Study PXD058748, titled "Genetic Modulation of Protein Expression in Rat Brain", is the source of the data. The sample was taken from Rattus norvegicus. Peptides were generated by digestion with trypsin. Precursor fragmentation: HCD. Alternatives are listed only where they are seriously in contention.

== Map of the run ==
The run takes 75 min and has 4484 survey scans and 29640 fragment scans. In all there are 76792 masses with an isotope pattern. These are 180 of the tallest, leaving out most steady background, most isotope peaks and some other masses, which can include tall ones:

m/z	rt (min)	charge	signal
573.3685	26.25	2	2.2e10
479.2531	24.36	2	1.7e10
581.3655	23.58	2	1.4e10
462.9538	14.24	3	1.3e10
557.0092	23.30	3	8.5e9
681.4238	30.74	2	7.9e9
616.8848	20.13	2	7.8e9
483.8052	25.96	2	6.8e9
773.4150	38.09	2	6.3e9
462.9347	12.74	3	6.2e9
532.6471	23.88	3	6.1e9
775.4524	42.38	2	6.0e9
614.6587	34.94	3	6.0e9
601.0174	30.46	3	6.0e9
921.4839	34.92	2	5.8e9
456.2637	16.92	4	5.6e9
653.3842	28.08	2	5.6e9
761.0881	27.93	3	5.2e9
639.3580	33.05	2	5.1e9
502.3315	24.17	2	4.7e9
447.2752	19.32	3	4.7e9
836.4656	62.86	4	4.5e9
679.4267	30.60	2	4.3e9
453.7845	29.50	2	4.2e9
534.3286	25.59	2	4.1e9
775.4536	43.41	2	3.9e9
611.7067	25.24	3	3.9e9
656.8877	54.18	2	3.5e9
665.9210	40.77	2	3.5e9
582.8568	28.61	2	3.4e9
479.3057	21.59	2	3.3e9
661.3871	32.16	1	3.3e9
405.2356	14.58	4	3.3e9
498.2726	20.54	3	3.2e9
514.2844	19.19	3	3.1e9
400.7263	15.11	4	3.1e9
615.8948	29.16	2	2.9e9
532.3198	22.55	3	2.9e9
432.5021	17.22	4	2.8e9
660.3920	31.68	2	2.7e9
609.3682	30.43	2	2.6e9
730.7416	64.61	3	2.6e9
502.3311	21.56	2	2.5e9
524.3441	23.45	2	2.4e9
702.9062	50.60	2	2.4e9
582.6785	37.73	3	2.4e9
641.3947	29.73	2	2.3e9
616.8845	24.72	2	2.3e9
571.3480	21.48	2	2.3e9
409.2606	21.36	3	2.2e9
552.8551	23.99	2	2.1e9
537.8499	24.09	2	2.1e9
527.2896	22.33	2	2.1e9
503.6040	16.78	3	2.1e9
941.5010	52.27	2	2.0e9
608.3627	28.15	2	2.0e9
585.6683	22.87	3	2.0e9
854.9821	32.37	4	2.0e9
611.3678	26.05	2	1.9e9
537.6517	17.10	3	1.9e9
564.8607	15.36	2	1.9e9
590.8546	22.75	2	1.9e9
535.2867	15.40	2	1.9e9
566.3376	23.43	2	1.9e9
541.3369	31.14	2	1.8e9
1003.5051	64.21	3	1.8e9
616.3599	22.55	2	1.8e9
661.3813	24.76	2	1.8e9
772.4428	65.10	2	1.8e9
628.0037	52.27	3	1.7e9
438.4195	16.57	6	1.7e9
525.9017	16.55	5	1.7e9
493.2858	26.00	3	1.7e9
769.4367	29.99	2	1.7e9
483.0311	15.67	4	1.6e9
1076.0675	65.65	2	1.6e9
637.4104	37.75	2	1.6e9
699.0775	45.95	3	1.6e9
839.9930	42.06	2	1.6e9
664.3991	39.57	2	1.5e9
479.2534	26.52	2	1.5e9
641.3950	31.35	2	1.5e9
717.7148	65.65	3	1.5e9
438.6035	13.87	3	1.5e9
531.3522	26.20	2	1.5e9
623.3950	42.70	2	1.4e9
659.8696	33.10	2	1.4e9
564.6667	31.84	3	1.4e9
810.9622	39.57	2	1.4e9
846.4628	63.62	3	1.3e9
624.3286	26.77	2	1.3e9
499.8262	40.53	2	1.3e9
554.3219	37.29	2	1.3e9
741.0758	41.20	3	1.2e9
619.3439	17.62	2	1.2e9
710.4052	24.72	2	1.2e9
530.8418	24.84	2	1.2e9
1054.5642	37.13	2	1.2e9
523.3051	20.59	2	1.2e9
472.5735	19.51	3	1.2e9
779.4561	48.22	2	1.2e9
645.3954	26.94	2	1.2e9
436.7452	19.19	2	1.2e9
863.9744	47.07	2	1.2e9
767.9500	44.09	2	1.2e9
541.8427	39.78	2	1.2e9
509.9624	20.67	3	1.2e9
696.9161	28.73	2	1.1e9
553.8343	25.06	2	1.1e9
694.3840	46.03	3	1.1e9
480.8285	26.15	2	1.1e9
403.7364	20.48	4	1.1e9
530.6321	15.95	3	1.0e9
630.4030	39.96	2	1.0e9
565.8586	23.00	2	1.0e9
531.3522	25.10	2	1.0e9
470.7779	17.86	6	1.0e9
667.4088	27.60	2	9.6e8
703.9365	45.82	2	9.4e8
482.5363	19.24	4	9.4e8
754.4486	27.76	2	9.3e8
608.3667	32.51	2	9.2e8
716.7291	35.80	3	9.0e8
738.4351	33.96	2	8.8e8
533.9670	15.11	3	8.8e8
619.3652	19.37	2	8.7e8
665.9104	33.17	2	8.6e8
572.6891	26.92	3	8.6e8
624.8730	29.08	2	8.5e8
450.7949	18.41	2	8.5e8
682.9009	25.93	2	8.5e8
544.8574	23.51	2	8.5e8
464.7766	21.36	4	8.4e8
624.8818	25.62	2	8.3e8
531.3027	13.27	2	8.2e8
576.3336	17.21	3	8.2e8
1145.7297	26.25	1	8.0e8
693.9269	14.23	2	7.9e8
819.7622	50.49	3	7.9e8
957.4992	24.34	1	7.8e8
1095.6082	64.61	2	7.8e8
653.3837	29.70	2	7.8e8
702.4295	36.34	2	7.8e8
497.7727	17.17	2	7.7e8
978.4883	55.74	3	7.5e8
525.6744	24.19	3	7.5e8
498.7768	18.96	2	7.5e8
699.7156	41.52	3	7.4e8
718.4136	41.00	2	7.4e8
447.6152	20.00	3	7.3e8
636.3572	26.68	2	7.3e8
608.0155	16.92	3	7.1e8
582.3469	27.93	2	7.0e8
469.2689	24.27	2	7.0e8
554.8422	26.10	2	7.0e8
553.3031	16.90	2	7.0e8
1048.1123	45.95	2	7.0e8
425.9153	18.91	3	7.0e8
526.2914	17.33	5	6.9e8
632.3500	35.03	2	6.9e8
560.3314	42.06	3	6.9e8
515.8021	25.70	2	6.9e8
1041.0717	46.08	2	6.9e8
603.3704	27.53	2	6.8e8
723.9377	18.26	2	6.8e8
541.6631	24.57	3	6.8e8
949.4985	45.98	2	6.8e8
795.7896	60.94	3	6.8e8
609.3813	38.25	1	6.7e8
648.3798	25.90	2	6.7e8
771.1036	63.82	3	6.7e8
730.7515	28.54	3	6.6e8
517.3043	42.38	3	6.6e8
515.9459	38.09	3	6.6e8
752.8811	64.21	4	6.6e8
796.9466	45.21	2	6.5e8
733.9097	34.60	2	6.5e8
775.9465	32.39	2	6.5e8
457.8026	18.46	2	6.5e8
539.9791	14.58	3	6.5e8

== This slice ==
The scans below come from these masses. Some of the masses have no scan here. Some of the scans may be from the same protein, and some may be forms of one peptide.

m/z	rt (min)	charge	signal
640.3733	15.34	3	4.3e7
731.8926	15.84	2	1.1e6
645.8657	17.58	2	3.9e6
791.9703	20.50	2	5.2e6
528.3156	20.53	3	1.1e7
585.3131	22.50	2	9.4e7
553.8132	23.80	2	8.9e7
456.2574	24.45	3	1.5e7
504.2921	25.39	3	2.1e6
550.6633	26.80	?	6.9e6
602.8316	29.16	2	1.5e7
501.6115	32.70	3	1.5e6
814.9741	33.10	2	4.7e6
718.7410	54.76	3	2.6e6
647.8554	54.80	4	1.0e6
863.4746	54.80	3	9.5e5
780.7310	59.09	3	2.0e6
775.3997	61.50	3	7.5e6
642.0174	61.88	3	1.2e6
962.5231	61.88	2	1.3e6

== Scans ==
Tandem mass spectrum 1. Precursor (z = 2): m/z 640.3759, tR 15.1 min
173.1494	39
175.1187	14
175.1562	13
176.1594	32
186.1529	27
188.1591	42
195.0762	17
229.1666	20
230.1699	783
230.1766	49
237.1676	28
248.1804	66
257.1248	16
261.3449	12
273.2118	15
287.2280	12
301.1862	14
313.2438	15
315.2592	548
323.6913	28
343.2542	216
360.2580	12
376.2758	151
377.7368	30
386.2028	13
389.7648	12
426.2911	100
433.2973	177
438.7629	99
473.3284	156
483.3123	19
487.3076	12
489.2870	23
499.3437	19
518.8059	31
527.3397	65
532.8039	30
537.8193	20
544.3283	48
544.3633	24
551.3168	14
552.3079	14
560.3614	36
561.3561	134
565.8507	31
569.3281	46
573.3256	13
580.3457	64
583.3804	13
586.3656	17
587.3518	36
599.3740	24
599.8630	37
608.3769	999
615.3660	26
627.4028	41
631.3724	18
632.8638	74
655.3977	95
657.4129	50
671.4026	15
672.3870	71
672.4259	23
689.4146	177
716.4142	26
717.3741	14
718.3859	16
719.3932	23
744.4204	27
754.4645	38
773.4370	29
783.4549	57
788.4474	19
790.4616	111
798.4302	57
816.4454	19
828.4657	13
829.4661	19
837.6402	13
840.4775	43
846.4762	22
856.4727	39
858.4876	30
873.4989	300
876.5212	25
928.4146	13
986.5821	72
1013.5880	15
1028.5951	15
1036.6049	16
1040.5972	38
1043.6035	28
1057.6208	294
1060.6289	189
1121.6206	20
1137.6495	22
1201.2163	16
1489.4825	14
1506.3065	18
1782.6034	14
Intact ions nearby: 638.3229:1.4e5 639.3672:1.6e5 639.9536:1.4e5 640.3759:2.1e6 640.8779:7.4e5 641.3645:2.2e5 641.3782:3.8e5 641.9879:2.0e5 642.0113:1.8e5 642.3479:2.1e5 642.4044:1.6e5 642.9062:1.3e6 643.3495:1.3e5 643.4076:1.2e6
Interpreted peaks:
- 608.3769: precursor-CH4SO²⁺
- 230.1699: tag ion
- 315.2592: a1
- 873.4989: y6-CH4SO
- 343.2542: b1
- 433.2973: y2
- 689.4146: y4
- 376.2758: y1
- 561.3561: y3
- 790.4616: y5
- 426.2911: b2-CH4SO
- 655.3977: b4-CH4SO
- 672.3870: y4-NH3
- 527.3397: b3-CH4SO
- 783.4549: b5-CH4SO
- 544.3283: y3-NH3
- 840.4775: b6-CH4SO
- 773.4370: y5-NH3
- 719.3932: b4
- 631.3724: precursor-H2O²⁺
- 671.4026: y4-H2O
- 573.3256: b3-H2O
Rank 1: [+229.1629]-IM[+15.9949]TQQGK[+229.1629]
Certainty: 99%
Source protein: Nitric oxide synthase 1 (Nos1, P29476)
Another precursor seems to contribute: [+229.1629]-SK[+229.1629]SDTSTPPSPK[+229.1629], charge 3, m/z 640.37; its peaks: y2 473.3284, y3 560.3614, y4 657.4129, y5 754.4645, b4 876.5212

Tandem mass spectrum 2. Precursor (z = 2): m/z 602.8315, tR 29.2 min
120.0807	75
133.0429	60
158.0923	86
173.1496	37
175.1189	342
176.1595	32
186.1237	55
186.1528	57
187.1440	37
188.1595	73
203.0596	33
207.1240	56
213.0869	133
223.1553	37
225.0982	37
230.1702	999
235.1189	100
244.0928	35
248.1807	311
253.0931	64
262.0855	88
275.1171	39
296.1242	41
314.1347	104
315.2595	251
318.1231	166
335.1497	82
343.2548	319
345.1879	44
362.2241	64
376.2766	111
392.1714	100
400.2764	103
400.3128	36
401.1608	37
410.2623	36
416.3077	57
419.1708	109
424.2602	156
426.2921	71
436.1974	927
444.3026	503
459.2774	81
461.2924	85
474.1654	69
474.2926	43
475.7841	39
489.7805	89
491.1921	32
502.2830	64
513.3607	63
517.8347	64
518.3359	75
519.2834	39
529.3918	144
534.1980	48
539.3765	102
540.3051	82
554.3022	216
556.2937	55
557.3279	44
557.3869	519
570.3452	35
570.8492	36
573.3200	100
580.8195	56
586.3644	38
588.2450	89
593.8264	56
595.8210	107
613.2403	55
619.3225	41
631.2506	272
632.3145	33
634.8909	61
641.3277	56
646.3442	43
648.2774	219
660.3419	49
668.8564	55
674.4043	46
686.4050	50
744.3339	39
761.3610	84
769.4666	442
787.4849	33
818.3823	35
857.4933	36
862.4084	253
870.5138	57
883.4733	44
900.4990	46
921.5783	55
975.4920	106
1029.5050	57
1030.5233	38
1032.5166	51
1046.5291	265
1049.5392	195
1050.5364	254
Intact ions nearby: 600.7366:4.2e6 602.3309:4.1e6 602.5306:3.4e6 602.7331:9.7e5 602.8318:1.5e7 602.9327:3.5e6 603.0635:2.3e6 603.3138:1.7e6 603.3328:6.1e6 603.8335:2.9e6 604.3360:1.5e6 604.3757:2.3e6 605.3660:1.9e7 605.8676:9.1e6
Interpreted peaks:
- 230.1702: tag ion
- 436.1974: y3
- 557.3869: b3
- 444.3026: b2
- 769.4666: b5
- 175.1189: y1
- 343.2548: b1
- 631.2506: y5-NH3
- 862.4084: y7
- 315.2595: a1
- 648.2774: y5
- 318.1231: y2-NH3
- 529.3918: a3
- 213.0869: int. PD
- 419.1708: y3-NH3
- 314.1347: int. PDT
- 539.3765: b3-H2O
- 262.0855: int. TC[+57.0215]
- 158.0923: y1-NH3
- 761.3610: y6
- 335.1497: y2
- 426.2921: b2-H2O
- 474.1654: int. PDTC[+57.0215]
- 133.0429: immonium C(cam)
- 416.3077: a2
- 870.5138: b6
- 593.8264: precursor-H2O²⁺
- 534.1980: y4-NH3
- 296.1242: int. PDT-H2O
- 744.3339: y6-NH3
Rank 1: [+229.1629]-LTLPDTC[+57.0215]R
Certainty: 99%
Source protein: AP-3 complex subunit beta (Ap3b2, A0ABK0LE23)

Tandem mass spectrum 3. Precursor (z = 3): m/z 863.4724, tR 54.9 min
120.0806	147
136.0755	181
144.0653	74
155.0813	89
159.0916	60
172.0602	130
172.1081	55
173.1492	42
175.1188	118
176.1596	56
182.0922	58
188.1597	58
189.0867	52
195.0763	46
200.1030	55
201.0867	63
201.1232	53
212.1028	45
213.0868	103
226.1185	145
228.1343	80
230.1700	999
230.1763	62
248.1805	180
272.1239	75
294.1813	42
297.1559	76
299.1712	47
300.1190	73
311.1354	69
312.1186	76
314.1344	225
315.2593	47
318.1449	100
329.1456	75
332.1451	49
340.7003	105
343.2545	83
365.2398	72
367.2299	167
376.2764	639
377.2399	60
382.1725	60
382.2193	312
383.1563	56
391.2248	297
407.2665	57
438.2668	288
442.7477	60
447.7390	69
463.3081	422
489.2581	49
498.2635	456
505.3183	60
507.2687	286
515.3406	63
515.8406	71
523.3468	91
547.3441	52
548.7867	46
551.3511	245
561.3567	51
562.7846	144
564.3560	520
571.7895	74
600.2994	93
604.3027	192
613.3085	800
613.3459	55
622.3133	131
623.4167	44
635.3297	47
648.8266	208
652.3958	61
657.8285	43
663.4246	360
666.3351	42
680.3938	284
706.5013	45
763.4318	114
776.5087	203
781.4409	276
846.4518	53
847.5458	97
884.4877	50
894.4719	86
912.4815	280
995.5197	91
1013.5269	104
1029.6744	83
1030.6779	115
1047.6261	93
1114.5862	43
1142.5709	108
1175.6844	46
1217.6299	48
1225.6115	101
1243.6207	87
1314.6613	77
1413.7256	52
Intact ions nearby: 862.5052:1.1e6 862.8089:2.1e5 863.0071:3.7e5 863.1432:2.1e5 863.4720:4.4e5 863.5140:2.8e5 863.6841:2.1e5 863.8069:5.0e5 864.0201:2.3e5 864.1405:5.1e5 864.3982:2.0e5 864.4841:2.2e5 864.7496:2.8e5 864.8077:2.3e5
Interpreted peaks:
- 230.1700: tag ion
- 613.3085: b9-H2O²⁺
- 376.2764: y1
- 564.3560: y3
- 498.2635: b7-H2O²⁺
- 463.3081: y2
- 663.4246: y4
- 382.2193: b5-H2O²⁺
- 391.2248: b5²⁺
- 438.2668: b2
- 507.2687: b7²⁺
- 680.3938: b4
- 912.4815: b6
- 781.4409: b5
- 551.3511: b3
- 314.1344: int. TET-H2O
- 648.8266: b10-H2O²⁺
- 776.5087: y5
- 367.2299: b1
- 562.7846: b8-H2O²⁺
- 622.3133: b9²⁺
- 763.4318: b5-H2O
- 1142.5709: b8
- 340.7003: b4²⁺
- 1013.5269: b7
- 1225.6115: b9-H2O
- 847.5458: y6
- 1047.6261: y8
- 995.5197: b7-H2O
- 1243.6207: b9
- 894.4719: b6-H2O
- 228.1343: int. VQ
- 1314.6613: b10
- 272.1239: int. AEA
- 329.1456: int. QAE
- 571.7895: b8²⁺
- 311.1354: int. QAE-H2O
- 447.7390: b6-H2O²⁺
- 201.0867: int. AE
- 652.3958: a4
- 200.1030: int. QA
- 172.1081: int. QA-CO
- 201.1232: int. VT
- 1413.7256: b11
- 189.0867: int. TS
- 884.4877: a6
- 332.1451: int. TET
- 299.1712: int. AVQ
- 1175.6844: y9
- 657.8285: b10²⁺
Rank 1: [+229.1629]-HAIETMTETAVQAEALVTSK[+229.1629]
Certainty: 99%
Source protein: Cordon-bleu WH2 repeat protein-like 1 (Cobll1, A0ABK0LX00)

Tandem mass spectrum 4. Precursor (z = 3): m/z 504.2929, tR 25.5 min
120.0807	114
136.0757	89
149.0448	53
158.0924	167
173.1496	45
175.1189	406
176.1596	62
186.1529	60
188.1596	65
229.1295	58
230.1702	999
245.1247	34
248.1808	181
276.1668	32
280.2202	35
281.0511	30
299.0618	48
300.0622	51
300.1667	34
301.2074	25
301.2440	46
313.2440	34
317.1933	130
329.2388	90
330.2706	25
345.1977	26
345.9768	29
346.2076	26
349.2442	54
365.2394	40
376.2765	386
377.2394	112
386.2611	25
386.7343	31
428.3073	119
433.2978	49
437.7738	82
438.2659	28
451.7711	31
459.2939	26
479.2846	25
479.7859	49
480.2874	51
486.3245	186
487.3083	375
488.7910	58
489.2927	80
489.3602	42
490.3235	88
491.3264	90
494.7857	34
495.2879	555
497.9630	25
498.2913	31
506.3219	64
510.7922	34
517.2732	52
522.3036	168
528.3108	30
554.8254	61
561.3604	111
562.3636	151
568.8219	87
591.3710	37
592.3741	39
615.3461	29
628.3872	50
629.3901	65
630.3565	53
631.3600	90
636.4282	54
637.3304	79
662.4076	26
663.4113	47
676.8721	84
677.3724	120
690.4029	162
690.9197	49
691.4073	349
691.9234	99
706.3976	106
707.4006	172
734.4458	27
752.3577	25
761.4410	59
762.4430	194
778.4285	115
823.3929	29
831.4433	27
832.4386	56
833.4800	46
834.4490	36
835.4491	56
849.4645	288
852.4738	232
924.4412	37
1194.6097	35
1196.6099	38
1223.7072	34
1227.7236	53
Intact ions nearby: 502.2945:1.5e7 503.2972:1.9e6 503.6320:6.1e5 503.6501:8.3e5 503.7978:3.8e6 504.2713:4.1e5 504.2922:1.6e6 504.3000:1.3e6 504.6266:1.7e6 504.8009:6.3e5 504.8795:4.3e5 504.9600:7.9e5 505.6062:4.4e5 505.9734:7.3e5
Interpreted peaks:
- 230.1702: tag ion
- 495.2879: b5²⁺
- 175.1189: y1
- 522.3036: y4
- 158.0924: y1-NH3
- 120.0807: immonium F
- 568.8219: b6²⁺
- 437.7738: b4²⁺
- 637.3304: y5
- 924.4412: y8
- 245.1247: y2-NH3
- 498.2913: precursor-H2O³⁺
- 823.3929: y7
- 752.3577: y6
Rank 1: [+229.1629]-K[+229.1629]TADDFLSR
Certainty: 99%
Source protein: Cyclin-H (Ccnh, Q9R1A0)

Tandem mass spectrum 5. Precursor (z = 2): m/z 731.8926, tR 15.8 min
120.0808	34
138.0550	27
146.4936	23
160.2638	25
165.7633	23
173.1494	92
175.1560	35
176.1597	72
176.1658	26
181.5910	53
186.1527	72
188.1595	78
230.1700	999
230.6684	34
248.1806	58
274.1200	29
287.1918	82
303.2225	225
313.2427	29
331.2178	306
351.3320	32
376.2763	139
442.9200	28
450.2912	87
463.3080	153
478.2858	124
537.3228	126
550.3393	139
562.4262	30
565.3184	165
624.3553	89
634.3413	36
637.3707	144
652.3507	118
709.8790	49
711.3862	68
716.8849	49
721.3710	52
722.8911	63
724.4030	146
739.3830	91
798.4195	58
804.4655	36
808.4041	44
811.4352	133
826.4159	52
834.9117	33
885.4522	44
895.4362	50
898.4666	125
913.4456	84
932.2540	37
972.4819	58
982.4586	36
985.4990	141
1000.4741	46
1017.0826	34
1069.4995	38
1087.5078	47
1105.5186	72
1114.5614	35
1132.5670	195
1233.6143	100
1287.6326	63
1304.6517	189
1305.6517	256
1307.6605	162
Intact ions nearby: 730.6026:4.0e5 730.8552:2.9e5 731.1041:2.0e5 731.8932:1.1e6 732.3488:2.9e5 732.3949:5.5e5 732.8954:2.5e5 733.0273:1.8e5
Interpreted peaks:
- 230.1700: tag ion
- 331.2178: b1
- 303.2225: a1
- 1132.5670: y9
- 565.3184: b3
- 463.3080: y2
- 724.4030: y5
- 637.3707: y4
- 985.4990: y8
- 550.3393: y3
- 376.2763: y1
- 811.4352: y6
- 537.3228: a3
- 898.4666: y7
- 478.2858: b2
- 652.3507: b4
- 739.3830: b5
- 624.3553: a4
- 450.2912: a2
- 913.4456: b7
- 711.3862: a5
- 722.8911: precursor-H2O²⁺
- 798.4195: a6
- 972.4819: a8
- 826.4159: b6
- 721.3710: b5-H2O
- 895.4362: b7-H2O
- 1087.5078: b9
- 1000.4741: b8
- 808.4041: b6-H2O
- 885.4522: a7
- 1069.4995: b9-H2O
- 634.3413: b4-H2O
- 982.4586: b8-H2O
- 1114.5614: y9-H2O
- 120.0808: immonium F
Rank 1: [+229.1629]-TFSSSSSSSK[+229.1629]
Certainty: 99%
Source protein: RCG35999, isoform CRA_b (Smtn, A6IKC2)

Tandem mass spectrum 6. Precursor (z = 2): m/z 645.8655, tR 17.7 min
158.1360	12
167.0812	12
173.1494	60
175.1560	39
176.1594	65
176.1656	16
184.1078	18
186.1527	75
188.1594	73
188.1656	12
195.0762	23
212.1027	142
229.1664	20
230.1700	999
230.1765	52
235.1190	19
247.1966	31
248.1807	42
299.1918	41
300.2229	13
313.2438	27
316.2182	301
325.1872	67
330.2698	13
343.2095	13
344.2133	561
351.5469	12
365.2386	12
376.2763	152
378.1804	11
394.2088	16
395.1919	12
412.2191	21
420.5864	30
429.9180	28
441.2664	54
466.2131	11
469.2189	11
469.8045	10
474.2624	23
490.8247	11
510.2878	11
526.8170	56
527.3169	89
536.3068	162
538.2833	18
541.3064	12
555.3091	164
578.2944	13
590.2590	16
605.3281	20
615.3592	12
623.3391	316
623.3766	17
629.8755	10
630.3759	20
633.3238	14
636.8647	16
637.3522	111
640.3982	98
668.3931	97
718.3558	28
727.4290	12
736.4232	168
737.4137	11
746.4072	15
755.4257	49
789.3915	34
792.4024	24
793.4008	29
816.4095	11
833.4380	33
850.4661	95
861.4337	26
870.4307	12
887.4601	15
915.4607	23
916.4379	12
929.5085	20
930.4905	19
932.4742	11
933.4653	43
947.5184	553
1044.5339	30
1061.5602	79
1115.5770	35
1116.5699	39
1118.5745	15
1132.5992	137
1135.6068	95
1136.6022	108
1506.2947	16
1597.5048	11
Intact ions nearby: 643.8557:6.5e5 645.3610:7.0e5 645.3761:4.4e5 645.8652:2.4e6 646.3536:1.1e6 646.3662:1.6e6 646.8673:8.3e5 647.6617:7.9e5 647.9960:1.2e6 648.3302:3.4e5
Interpreted peaks:
- 230.1700: tag ion
- 344.2133: b1
- 947.5184: y6
- 623.3391: y3
- 316.2182: a1
- 736.4232: y4
- 555.3091: b3
- 536.3068: y2
- 376.2763: y1
- 212.1027: int. PN
- 637.3522: precursor-NH3²⁺
- 640.3982: a4
- 668.3931: b4
- 850.4661: y5
- 527.3169: a3
- 325.1872: int. PNL
- 441.2664: b2
- 755.4257: b5
- 833.4380: y5-NH3
- 474.2624: y6²⁺
- 915.4607: b6
- 412.2191: int. PNLS
- 929.5085: y6-H2O
- 605.3281: y3-H2O
- 930.4905: y6-NH3
- 184.1078: int. PN-CO
- 538.2833: b3-NH3
- 636.8647: precursor-H2O²⁺
- 887.4601: a6
- 727.4290: a5
- 737.4137: b5-H2O
Rank 1: [+229.1629]-NPNLSC[+57.0215]K[+229.1629]
Certainty: 99%
Source protein: Zinc finger TRAF-type-containing protein 1 (Zftraf1, P0DW89)

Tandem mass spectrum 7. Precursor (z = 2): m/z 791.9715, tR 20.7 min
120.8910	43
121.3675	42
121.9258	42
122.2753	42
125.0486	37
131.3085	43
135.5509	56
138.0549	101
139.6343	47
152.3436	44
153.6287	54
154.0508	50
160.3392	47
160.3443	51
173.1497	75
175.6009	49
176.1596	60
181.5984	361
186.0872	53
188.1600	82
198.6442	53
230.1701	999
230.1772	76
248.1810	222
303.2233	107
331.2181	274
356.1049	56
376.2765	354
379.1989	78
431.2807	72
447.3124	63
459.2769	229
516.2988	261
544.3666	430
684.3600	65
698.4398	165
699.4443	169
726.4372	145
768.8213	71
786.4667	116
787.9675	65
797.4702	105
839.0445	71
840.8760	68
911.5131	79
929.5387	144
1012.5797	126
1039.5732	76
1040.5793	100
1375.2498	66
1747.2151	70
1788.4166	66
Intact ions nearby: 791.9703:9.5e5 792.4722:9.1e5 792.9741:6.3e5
Interpreted peaks:
- 230.1701: tag ion
- 544.3666: y3
- 376.2765: y1
- 331.2181: b1
- 516.2988: b3
- 459.2769: b2
- 698.4398: a5
- 726.4372: b5
- 786.4667: y6
- 303.2233: a1
- 797.4702: b6
- 911.5131: b8
- 1039.5732: b9
- 431.2807: a2
- 447.3124: y2
- 186.0872: int. AGG
Rank 1: [+229.1629]-TQGPLAGGQPAK[+229.1629]
Certainty: 99%
Source protein: Nischarin (Nisch, Q4G017)

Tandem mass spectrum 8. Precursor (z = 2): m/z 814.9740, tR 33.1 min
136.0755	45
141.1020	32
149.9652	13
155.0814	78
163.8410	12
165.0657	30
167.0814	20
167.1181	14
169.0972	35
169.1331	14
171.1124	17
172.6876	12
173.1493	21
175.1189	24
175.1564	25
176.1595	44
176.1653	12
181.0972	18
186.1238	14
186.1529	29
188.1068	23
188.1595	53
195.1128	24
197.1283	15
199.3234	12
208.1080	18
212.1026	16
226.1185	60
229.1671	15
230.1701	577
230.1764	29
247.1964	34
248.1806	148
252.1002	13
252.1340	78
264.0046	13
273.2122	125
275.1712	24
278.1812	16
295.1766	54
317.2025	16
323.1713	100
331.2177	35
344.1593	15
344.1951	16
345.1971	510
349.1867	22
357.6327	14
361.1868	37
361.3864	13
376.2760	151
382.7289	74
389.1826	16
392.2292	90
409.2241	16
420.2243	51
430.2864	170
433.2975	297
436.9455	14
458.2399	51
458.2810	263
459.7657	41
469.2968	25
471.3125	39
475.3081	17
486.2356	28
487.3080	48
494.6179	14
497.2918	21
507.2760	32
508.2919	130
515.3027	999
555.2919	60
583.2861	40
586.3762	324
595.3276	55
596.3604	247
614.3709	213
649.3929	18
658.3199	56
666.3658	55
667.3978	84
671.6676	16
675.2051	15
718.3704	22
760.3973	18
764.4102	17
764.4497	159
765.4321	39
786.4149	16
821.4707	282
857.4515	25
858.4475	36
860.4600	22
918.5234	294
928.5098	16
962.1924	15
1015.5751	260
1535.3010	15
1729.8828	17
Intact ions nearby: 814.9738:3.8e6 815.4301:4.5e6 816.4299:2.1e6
Interpreted peaks:
- 515.3027: b3
- 230.1701: tag ion
- 345.1971: b1
- 586.3762: a4
- 433.2975: y2
- 918.5234: y7
- 821.4707: y6
- 458.2810: b2
- 1015.5751: y8
- 596.3604: y3
- 614.3709: b4
- 430.2864: a2
- 764.4497: y5
- 376.2760: y1
- 508.2919: y8²⁺
- 323.1713: int. PGPA
- 667.3978: y4
- 252.1340: int. PPG
- 155.0814: int. PG
- 226.1185: int. GPA
- 420.2243: int. PPGPA
- 487.3080: a3
- 136.0755: immonium Y
- 459.7657: y7²⁺
- 583.2861: int. PPGPAY
- 169.0972: int. PA
- 141.1020: int. PA-CO
- 486.2356: int. PGPAY
- 195.1128: int. PP
- 349.1867: int. PPGP
- 497.2918: b3-H2O
- 171.1124: int. LG
- 389.1826: int. GPAY
- 317.2025: a1
- 197.1283: int. VP
- 167.1181: int. PP-CO
- 169.1331: int. VP-CO
Rank 1: [+229.1629]-DLGVPPGPAYGK[+229.1629]
Certainty: 99%
Source protein: Zinc phosphodiesterase ELAC protein 1 (Elac1, D3ZB91)

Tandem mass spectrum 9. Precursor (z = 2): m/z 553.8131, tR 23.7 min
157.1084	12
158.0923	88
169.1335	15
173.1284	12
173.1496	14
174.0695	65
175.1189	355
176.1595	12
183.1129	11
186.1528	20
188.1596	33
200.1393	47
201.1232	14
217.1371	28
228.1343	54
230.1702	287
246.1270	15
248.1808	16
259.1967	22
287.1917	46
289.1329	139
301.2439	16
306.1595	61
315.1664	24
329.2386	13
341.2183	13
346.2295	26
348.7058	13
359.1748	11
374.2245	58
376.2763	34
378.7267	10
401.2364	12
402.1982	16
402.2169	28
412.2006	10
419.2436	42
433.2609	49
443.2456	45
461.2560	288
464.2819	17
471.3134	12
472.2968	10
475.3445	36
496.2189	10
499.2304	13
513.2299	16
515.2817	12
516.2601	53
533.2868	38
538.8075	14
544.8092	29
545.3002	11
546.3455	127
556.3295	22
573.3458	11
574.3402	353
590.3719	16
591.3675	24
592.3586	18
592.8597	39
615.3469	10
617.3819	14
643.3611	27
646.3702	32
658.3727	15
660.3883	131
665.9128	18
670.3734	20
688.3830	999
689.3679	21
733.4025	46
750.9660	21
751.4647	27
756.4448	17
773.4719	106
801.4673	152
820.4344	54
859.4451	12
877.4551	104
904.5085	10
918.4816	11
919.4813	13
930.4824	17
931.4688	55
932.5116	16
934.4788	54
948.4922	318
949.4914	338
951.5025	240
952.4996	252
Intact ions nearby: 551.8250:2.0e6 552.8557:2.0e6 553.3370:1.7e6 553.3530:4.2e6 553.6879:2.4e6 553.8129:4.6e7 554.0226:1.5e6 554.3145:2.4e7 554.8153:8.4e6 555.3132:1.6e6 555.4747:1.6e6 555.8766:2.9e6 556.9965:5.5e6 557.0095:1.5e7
Interpreted peaks:
- 688.3830: b5
- 175.1189: y1
- 574.3402: b4
- 461.2560: b3
- 230.1702: tag ion
- 801.4673: b6
- 289.1329: y2-NH3
- 660.3883: a5
- 546.3455: a4
- 773.4719: a6
- 158.0923: y1-NH3
- 306.1595: y2
- 374.2245: b2
- 820.4344: y7
- 228.1343: int. LN
- 516.2601: y4-NH3
- 433.2609: a3
- 200.1393: int. LN-CO
- 287.1917: b1
- 733.4025: y6
- 443.2456: b3-H2O
- 419.2436: y3
- 533.2868: y4
- 646.3702: y5
- 544.8092: precursor-H2O²⁺
- 402.2169: y3-NH3
- 346.2295: a2
- 315.1664: int. SLN
- 556.3295: b4-H2O
- 259.1967: a1
- 670.3734: b5-H2O
- 932.5116: b7
- 402.1982: int. SSLN
- 201.1232: int. SL
- 341.2183: int. LNI
- 157.1084: y1-H2O
- 173.1284: int. SL-CO
- 401.2364: y3-H2O
- 183.1129: int. SL-H2O
- 545.3002: precursor-NH3²⁺
- 359.1748: int. NIM
- 904.5085: a7
Rank 1: [+229.1629]-GSSLNIMR
Certainty: 99%
Source protein: protein-ribulosamine 3-kinase (Fn3krp, F7F739)

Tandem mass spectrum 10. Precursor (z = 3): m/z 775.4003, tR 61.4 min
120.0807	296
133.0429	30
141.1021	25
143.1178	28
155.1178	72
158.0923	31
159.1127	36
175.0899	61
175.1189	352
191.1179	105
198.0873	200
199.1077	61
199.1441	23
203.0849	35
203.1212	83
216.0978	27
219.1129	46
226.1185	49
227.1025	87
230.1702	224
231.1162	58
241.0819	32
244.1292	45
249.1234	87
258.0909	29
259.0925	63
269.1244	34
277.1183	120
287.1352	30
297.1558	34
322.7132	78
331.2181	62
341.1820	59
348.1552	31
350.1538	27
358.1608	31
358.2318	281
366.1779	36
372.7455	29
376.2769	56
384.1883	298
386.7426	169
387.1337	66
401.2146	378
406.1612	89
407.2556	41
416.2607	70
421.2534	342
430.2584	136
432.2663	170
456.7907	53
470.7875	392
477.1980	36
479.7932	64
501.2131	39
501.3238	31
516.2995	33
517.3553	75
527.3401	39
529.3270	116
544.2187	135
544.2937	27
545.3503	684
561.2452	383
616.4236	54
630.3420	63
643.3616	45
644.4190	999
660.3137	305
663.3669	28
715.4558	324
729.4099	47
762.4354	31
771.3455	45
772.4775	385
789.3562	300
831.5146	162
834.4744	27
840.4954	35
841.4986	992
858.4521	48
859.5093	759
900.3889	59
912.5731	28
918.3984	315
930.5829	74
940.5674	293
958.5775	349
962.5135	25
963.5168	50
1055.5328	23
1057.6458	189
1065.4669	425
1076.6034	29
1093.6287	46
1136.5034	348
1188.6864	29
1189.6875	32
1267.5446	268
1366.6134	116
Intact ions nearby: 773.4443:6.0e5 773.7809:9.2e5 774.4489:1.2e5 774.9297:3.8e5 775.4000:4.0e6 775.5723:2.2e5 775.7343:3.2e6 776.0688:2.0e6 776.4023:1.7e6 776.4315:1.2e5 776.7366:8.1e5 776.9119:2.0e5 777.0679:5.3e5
Interpreted peaks:
- 644.4190: b4
- 841.4986: b7-H2O
- 859.5093: b7
- 545.3503: b3
- 1065.4669: y8
- 772.4775: b6
- 561.2452: y4
- 401.2146: y3
- 175.1189: y1
- 958.5775: b8
- 1136.5034: y9
- 715.4558: b5
- 918.3984: y7
- 660.3137: y5
- 789.3562: y6
- 384.1883: y3-NH3
- 120.0807: immonium F
- 940.5674: b8-H2O
- 1267.5446: y10
- 230.1702: tag ion
- 198.0873: int. AGS-H2O
- 1057.6458: b9
- 432.2663: b2
- 831.5146: a7
- 544.2187: y4-NH3
- 277.1183: int. FE
- 1366.6134: y11
- 191.1179: int. AF-CO
- 406.1612: int. FEE
- 227.1025: int. PE
- 249.1234: int. FE-CO
- 203.1212: int. VM-CO
- 517.3553: a3
- 930.5829: a8
- 387.1337: int. C[+57.0215]PE
- 259.0925: int. EE
- 331.2181: b1
- 199.1077: int. PE-CO
- 175.0899: int. MA-CO
- 900.3889: y7-H2O
- 231.1162: int. VM
- 616.4236: a4
- 226.1185: int. GSV-H2O
- 219.1129: int. AF
- 244.1292: int. GSV
- 771.3455: y6-H2O
- 527.3401: b3-H2O
- 477.1980: int. AFEE
- 203.0849: int. MA
- 241.0819: int. EE-H2O
- 1189.6875: b10 13C
- 158.0923: y1-NH3
- 358.1608: int. EEV
- 348.1552: int. AFE
- 133.0429: immonium C(cam)
- 287.1352: y2-NH3
- 1188.6864: b10
- 258.0909: int. C[+57.0215]P
- 350.1538: int. MAF
- 216.0978: int. AGS
- 199.1441: int. VV
Rank 1: [+229.1629]-TTLVAGSVVMAFEEVC[+57.0215]PER
Certainty: 99%
Source protein: AP-3 complex subunit beta (Ap3b2, A0ABK0LE23)

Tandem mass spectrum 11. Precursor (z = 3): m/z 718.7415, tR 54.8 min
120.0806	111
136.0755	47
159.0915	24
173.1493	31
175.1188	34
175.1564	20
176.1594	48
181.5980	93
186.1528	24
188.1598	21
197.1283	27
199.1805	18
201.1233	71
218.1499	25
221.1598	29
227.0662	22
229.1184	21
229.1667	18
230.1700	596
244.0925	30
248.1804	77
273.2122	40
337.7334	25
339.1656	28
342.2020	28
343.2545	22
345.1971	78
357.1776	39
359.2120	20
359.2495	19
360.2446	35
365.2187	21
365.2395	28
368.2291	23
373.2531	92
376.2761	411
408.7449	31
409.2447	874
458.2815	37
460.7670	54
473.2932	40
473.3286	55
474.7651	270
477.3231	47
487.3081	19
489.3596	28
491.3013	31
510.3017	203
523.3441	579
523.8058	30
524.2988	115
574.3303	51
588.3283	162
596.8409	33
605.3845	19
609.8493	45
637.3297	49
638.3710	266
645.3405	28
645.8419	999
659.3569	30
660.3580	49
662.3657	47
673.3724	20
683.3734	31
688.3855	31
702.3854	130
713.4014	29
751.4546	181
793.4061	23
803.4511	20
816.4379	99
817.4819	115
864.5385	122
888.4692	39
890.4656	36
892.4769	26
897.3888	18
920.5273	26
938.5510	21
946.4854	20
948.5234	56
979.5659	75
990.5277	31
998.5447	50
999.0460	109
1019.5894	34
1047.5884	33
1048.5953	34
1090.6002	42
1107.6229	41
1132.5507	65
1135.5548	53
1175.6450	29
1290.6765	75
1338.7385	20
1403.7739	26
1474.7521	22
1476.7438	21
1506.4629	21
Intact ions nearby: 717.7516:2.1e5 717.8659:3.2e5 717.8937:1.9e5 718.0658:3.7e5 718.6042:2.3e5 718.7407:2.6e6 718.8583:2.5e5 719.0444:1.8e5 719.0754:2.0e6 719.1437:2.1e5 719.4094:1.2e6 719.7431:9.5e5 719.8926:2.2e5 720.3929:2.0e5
Interpreted peaks:
- 645.8419: b7²⁺
- 409.2447: b3²⁺
- 230.1700: tag ion
- 523.3441: y2
- 376.2761: y1
- 474.7651: b4²⁺
- 638.3710: y3
- 751.4546: y4
- 588.3283: b6²⁺
- 702.3854: b8²⁺
- 864.5385: y5
- 817.4819: b3
- 524.2988: b5²⁺
- 120.0806: immonium F
- 816.4379: b10²⁺
- 345.1971: b1
- 979.5659: y6
- 1290.6765: b7
- 201.1233: int. DL-CO
- 948.5234: b4
- 637.3297: b7-NH3²⁺
- 1090.6002: y7-NH3
- 1107.6229: y7
- 473.2932: int. K[+229.1629]D
- 357.1776: int. QDL
- 1019.5894: a5
- 1048.5953: b5 13C
- 1047.5884: b5
- 244.0925: int. QD
- 1175.6450: b6
- 342.2020: int. DLL
- 920.5273: a4
- 229.1184: int. DL
- 359.2495: y1-NH3
Rank 1: [+229.1629]-DK[+229.1629]DMVQDLLDFK[+229.1629]
Certainty: 99%
Source protein: Cullin-4A (Cul4a, B2RYJ3)

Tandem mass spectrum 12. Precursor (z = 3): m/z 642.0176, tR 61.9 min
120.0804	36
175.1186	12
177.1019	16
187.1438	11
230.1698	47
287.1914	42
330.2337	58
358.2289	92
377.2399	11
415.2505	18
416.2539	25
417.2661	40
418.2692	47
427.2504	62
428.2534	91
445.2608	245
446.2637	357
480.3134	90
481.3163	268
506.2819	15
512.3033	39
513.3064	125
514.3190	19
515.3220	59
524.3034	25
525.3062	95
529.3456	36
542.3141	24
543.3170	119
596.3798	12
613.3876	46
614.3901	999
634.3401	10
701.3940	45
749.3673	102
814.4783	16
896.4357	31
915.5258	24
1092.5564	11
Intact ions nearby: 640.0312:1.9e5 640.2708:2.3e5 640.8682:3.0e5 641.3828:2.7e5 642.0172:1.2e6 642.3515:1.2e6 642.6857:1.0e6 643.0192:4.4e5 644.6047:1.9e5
Interpreted peaks:
- 749.3673: b4
- 230.1698: tag ion
- 701.3940: y6
- 529.3456: y4
- 120.0804: immonium F
- 896.4357: b5
- 915.5258: y8
- 814.4783: y7
- 506.2819: b2
- 175.1186: y1
- 377.2399: b1
- 1092.5564: b7-H2O
- 634.3401: b3
Rank 1: [+229.1629]-FEQDFLTIGDLQLR
Certainty: 90%
Source protein: Pantothenate kinase 2 (Pank2, F1LT70)

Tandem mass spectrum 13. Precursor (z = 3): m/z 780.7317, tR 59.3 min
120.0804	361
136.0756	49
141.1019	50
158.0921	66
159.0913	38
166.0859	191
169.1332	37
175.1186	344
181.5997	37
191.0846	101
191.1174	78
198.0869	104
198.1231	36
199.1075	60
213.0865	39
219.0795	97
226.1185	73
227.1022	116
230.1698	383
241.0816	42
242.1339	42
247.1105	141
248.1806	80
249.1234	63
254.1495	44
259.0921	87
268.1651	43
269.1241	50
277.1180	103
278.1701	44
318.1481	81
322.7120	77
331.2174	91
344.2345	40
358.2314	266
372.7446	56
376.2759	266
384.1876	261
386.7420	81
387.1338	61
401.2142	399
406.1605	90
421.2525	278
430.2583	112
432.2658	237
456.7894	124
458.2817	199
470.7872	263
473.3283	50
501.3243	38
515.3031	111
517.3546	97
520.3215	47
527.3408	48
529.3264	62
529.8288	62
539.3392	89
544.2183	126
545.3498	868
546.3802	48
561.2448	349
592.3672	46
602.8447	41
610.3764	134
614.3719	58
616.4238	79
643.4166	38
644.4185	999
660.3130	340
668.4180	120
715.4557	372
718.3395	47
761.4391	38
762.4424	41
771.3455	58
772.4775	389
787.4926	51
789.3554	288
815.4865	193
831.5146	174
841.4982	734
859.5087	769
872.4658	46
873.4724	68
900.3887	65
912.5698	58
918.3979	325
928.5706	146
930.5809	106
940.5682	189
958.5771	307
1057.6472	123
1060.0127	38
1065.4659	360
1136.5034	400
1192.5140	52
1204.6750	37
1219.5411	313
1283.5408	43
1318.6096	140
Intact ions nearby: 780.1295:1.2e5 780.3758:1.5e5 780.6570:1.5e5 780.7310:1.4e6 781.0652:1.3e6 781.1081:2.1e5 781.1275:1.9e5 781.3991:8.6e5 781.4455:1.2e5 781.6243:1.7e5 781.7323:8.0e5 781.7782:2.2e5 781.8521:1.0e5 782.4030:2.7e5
Against scan 10, this peptide measures about 15.99 Da heavier. Shared peaks include scan 10's y1, y3, y4, y5, y6, y7, y8 and y9. Shifted by that mass: that scan's b10 to 1204.6750, y10 to 1283.5408.
Interpreted peaks:
- 644.4185: b4
- 545.3498: b3
- 859.5087: b7
- 841.4982: b7-H2O
- 1136.5034: y9
- 401.2142: y3
- 772.4775: b6
- 230.1698: tag ion
- 715.4557: b5
- 120.0804: immonium F
- 1065.4659: y8
- 561.2448: y4
- 175.1186: y1
- 660.3130: y5
- 918.3979: y7
- 1219.5411: y10-CH4SO
- 958.5771: b8
- 789.3554: y6
- 384.1876: y3-NH3
- 432.2658: b2
- 940.5682: b8-H2O
- 831.5146: a7
- 247.1105: int. VM[+15.9949]
- 1318.6096: y11-CH4SO
- 544.2183: y4-NH3
- 1057.6472: b9
- 227.1022: int. PE
- 930.5809: a8
- 277.1180: int. FE
- 191.0846: int. M[+15.9949]A-CO
- 517.3546: a3
- 219.0795: int. M[+15.9949]A
- 331.2174: b1
- 406.1605: int. FEE
- 259.0921: int. EE
- 318.1481: int. VM[+15.9949]A
- 616.4238: a4
- 158.0921: y1-NH3
- 900.3887: y7-H2O
- 249.1234: int. FE-CO
- 387.1338: int. C[+57.0215]PE
- 199.1075: int. PE-CO
- 771.3455: y6-H2O
- 527.3408: b3-H2O
- 1283.5408: y10
- 241.0816: int. EE-H2O
- 1204.6750: b10
Rank 1: [+229.1629]-TTLVAGSVVM[+15.9949]AFEEVC[+57.0215]PER
Certainty: 99%
Source protein: AP-3 complex subunit beta (Ap3b2, A0ABK0LE23)

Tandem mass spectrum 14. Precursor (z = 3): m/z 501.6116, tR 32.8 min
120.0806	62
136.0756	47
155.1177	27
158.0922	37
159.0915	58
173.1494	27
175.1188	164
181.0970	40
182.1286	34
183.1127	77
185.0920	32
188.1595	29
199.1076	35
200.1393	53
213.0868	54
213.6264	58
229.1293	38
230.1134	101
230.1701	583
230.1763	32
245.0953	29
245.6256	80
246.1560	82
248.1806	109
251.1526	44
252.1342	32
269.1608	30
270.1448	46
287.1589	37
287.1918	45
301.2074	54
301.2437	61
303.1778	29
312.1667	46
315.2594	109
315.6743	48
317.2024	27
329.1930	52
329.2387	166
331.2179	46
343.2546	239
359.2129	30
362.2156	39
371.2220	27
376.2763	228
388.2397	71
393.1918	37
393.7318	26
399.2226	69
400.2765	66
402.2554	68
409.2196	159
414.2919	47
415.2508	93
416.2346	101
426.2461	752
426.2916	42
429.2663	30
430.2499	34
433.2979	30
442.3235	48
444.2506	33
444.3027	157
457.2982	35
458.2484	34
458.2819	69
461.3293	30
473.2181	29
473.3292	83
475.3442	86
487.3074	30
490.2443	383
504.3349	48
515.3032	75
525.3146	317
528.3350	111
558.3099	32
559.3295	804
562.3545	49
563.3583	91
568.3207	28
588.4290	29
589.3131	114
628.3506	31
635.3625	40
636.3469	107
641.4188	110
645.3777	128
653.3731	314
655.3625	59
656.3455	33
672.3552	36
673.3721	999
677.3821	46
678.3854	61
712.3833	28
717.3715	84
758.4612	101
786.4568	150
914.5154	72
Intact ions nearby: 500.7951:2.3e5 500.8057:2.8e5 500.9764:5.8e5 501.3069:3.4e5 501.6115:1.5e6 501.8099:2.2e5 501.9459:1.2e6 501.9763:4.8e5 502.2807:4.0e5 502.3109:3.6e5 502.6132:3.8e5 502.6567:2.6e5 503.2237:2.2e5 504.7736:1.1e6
Interpreted peaks:
- 673.3721: b4
- 559.3295: b3
- 426.2461: y4-CH4SO
- 230.1701: tag ion
- 490.2443: y4
- 525.3146: y5-CH4SO
- 653.3731: y6-CH4SO
- 343.2546: b1
- 175.1188: y1
- 444.3027: b2
- 786.4568: b5
- 645.3777: a4
- 589.3131: y5
- 315.2594: a1
- 758.4612: a5
- 717.3715: y6
- 246.1560: y2
- 245.6256: y4²⁺
- 914.5154: b6
- 655.3625: b4-H2O
- 213.6264: y4-CH4SO²⁺
- 329.1930: y3-CH4SO
- 426.2916: b2-H2O
- 229.1293: y2-NH3
- 393.1918: y3
- 158.0922: y1-NH3
- 656.3455: b4-NH3
- 473.2181: y4-NH3
Rank 1: [+229.1629]-LTDNIQVPM[+15.9949]AR
Certainty: 99%
Source protein: AP-3 complex subunit beta (Ap3b2, A0ABK0LE23)

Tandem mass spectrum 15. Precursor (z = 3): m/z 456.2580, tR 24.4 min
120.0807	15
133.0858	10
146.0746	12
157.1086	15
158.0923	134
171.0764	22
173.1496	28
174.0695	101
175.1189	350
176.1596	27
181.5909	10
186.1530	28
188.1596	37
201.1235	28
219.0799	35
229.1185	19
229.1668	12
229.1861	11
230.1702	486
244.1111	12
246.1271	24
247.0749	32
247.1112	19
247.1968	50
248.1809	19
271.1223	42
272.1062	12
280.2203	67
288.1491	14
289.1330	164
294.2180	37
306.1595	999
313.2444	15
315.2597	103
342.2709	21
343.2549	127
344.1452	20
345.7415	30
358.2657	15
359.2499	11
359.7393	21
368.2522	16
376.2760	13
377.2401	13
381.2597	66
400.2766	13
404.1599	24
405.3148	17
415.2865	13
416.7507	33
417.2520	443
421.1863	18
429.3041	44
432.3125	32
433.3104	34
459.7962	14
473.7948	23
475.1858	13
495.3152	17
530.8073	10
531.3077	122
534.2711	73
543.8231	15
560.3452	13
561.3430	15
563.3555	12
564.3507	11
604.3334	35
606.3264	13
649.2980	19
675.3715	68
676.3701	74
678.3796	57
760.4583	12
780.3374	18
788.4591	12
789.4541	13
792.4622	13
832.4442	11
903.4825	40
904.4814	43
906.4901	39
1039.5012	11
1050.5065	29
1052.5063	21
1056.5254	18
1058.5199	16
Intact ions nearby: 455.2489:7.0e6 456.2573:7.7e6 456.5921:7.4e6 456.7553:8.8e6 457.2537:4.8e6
Interpreted peaks:
- 306.1595: y2
- 230.1702: tag ion
- 417.2520: b3²⁺
- 175.1189: y1
- 289.1330: y2-NH3
- 158.0923: y1-NH3
- 531.3077: b5²⁺
- 534.2711: y4
- 294.2180: b1²⁺
- 219.0799: int. MD-CO
- 247.0749: int. MD
- 201.1235: int. DL-CO
- 404.1599: y3-NH3
- 473.7948: b4²⁺
- 359.7393: b2²⁺
- 344.1452: int. DLD
- 229.1185: int. DL
- 649.2980: y5
- 780.3374: y6
- 421.1863: y3
- 157.1086: y1-H2O
- 288.1491: y2-H2O
- 475.1858: int. MDLD
Rank 1: [+229.1629]-K[+229.1629]MDLDMR
Certainty: 99%
Source protein: Nitric oxide synthase 1 (Nos1, P29476)

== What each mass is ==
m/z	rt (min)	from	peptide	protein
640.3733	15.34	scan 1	[+229.1629]-IM[+15.9949]TQQGK[+229.1629]	Nos1
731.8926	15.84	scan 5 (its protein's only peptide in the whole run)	[+229.1629]-TFSSSSSSSK[+229.1629]	Smtn (rests on one peptide)
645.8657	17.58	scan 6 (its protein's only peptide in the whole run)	[+229.1629]-NPNLSC[+57.0215]K[+229.1629]	Zftraf1 (rests on one peptide)
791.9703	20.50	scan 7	[+229.1629]-TQGPLAGGQPAK[+229.1629]	Nisch
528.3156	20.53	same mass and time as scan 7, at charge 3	[+229.1629]-TQGPLAGGQPAK[+229.1629]	Nisch
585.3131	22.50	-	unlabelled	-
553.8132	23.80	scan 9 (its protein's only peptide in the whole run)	[+229.1629]-GSSLNIMR	Fn3krp (rests on one peptide)
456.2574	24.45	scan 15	[+229.1629]-K[+229.1629]MDLDMR	Nos1
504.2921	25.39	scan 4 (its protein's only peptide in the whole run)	[+229.1629]-K[+229.1629]TADDFLSR	Ccnh (rests on one peptide)
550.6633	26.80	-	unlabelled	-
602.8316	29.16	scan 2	[+229.1629]-LTLPDTC[+57.0215]R	Ap3b2
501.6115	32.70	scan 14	[+229.1629]-LTDNIQVPM[+15.9949]AR	Ap3b2
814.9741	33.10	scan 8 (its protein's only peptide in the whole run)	[+229.1629]-DLGVPPGPAYGK[+229.1629]	Elac1 (rests on one peptide)
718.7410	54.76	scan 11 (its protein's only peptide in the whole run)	[+229.1629]-DK[+229.1629]DMVQDLLDFK[+229.1629]	Cul4a (rests on one peptide)
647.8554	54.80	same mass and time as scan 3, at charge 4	[+229.1629]-HAIETMTETAVQAEALVTSK[+229.1629]	Cobll1
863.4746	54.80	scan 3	[+229.1629]-HAIETMTETAVQAEALVTSK[+229.1629]	Cobll1
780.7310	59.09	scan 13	[+229.1629]-TTLVAGSVVM[+15.9949]AFEEVC[+57.0215]PER	Ap3b2
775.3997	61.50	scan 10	[+229.1629]-TTLVAGSVVMAFEEVC[+57.0215]PER	Ap3b2
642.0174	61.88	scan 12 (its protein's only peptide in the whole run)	[+229.1629]-FEQDFLTIGDLQLR	Pank2 (rests on one peptide)
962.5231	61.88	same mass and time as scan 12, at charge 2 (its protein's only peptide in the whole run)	[+229.1629]-FEQDFLTIGDLQLR	Pank2 (rests on one peptide)

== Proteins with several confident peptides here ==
- Scans 1 and 15: 2 peptides of Nitric oxide synthase 1 (Nos1, P29476). These scans cover residues 613-619 and 1365-1371 of its 1429 residues.
- Scans 2, 10, 13 and 14: 3 peptides of AP-3 complex subunit beta (Ap3b2, A0ABK0LE23). These scans cover residues 238-256, 534-544 and 1042-1049 of its 1125 residues.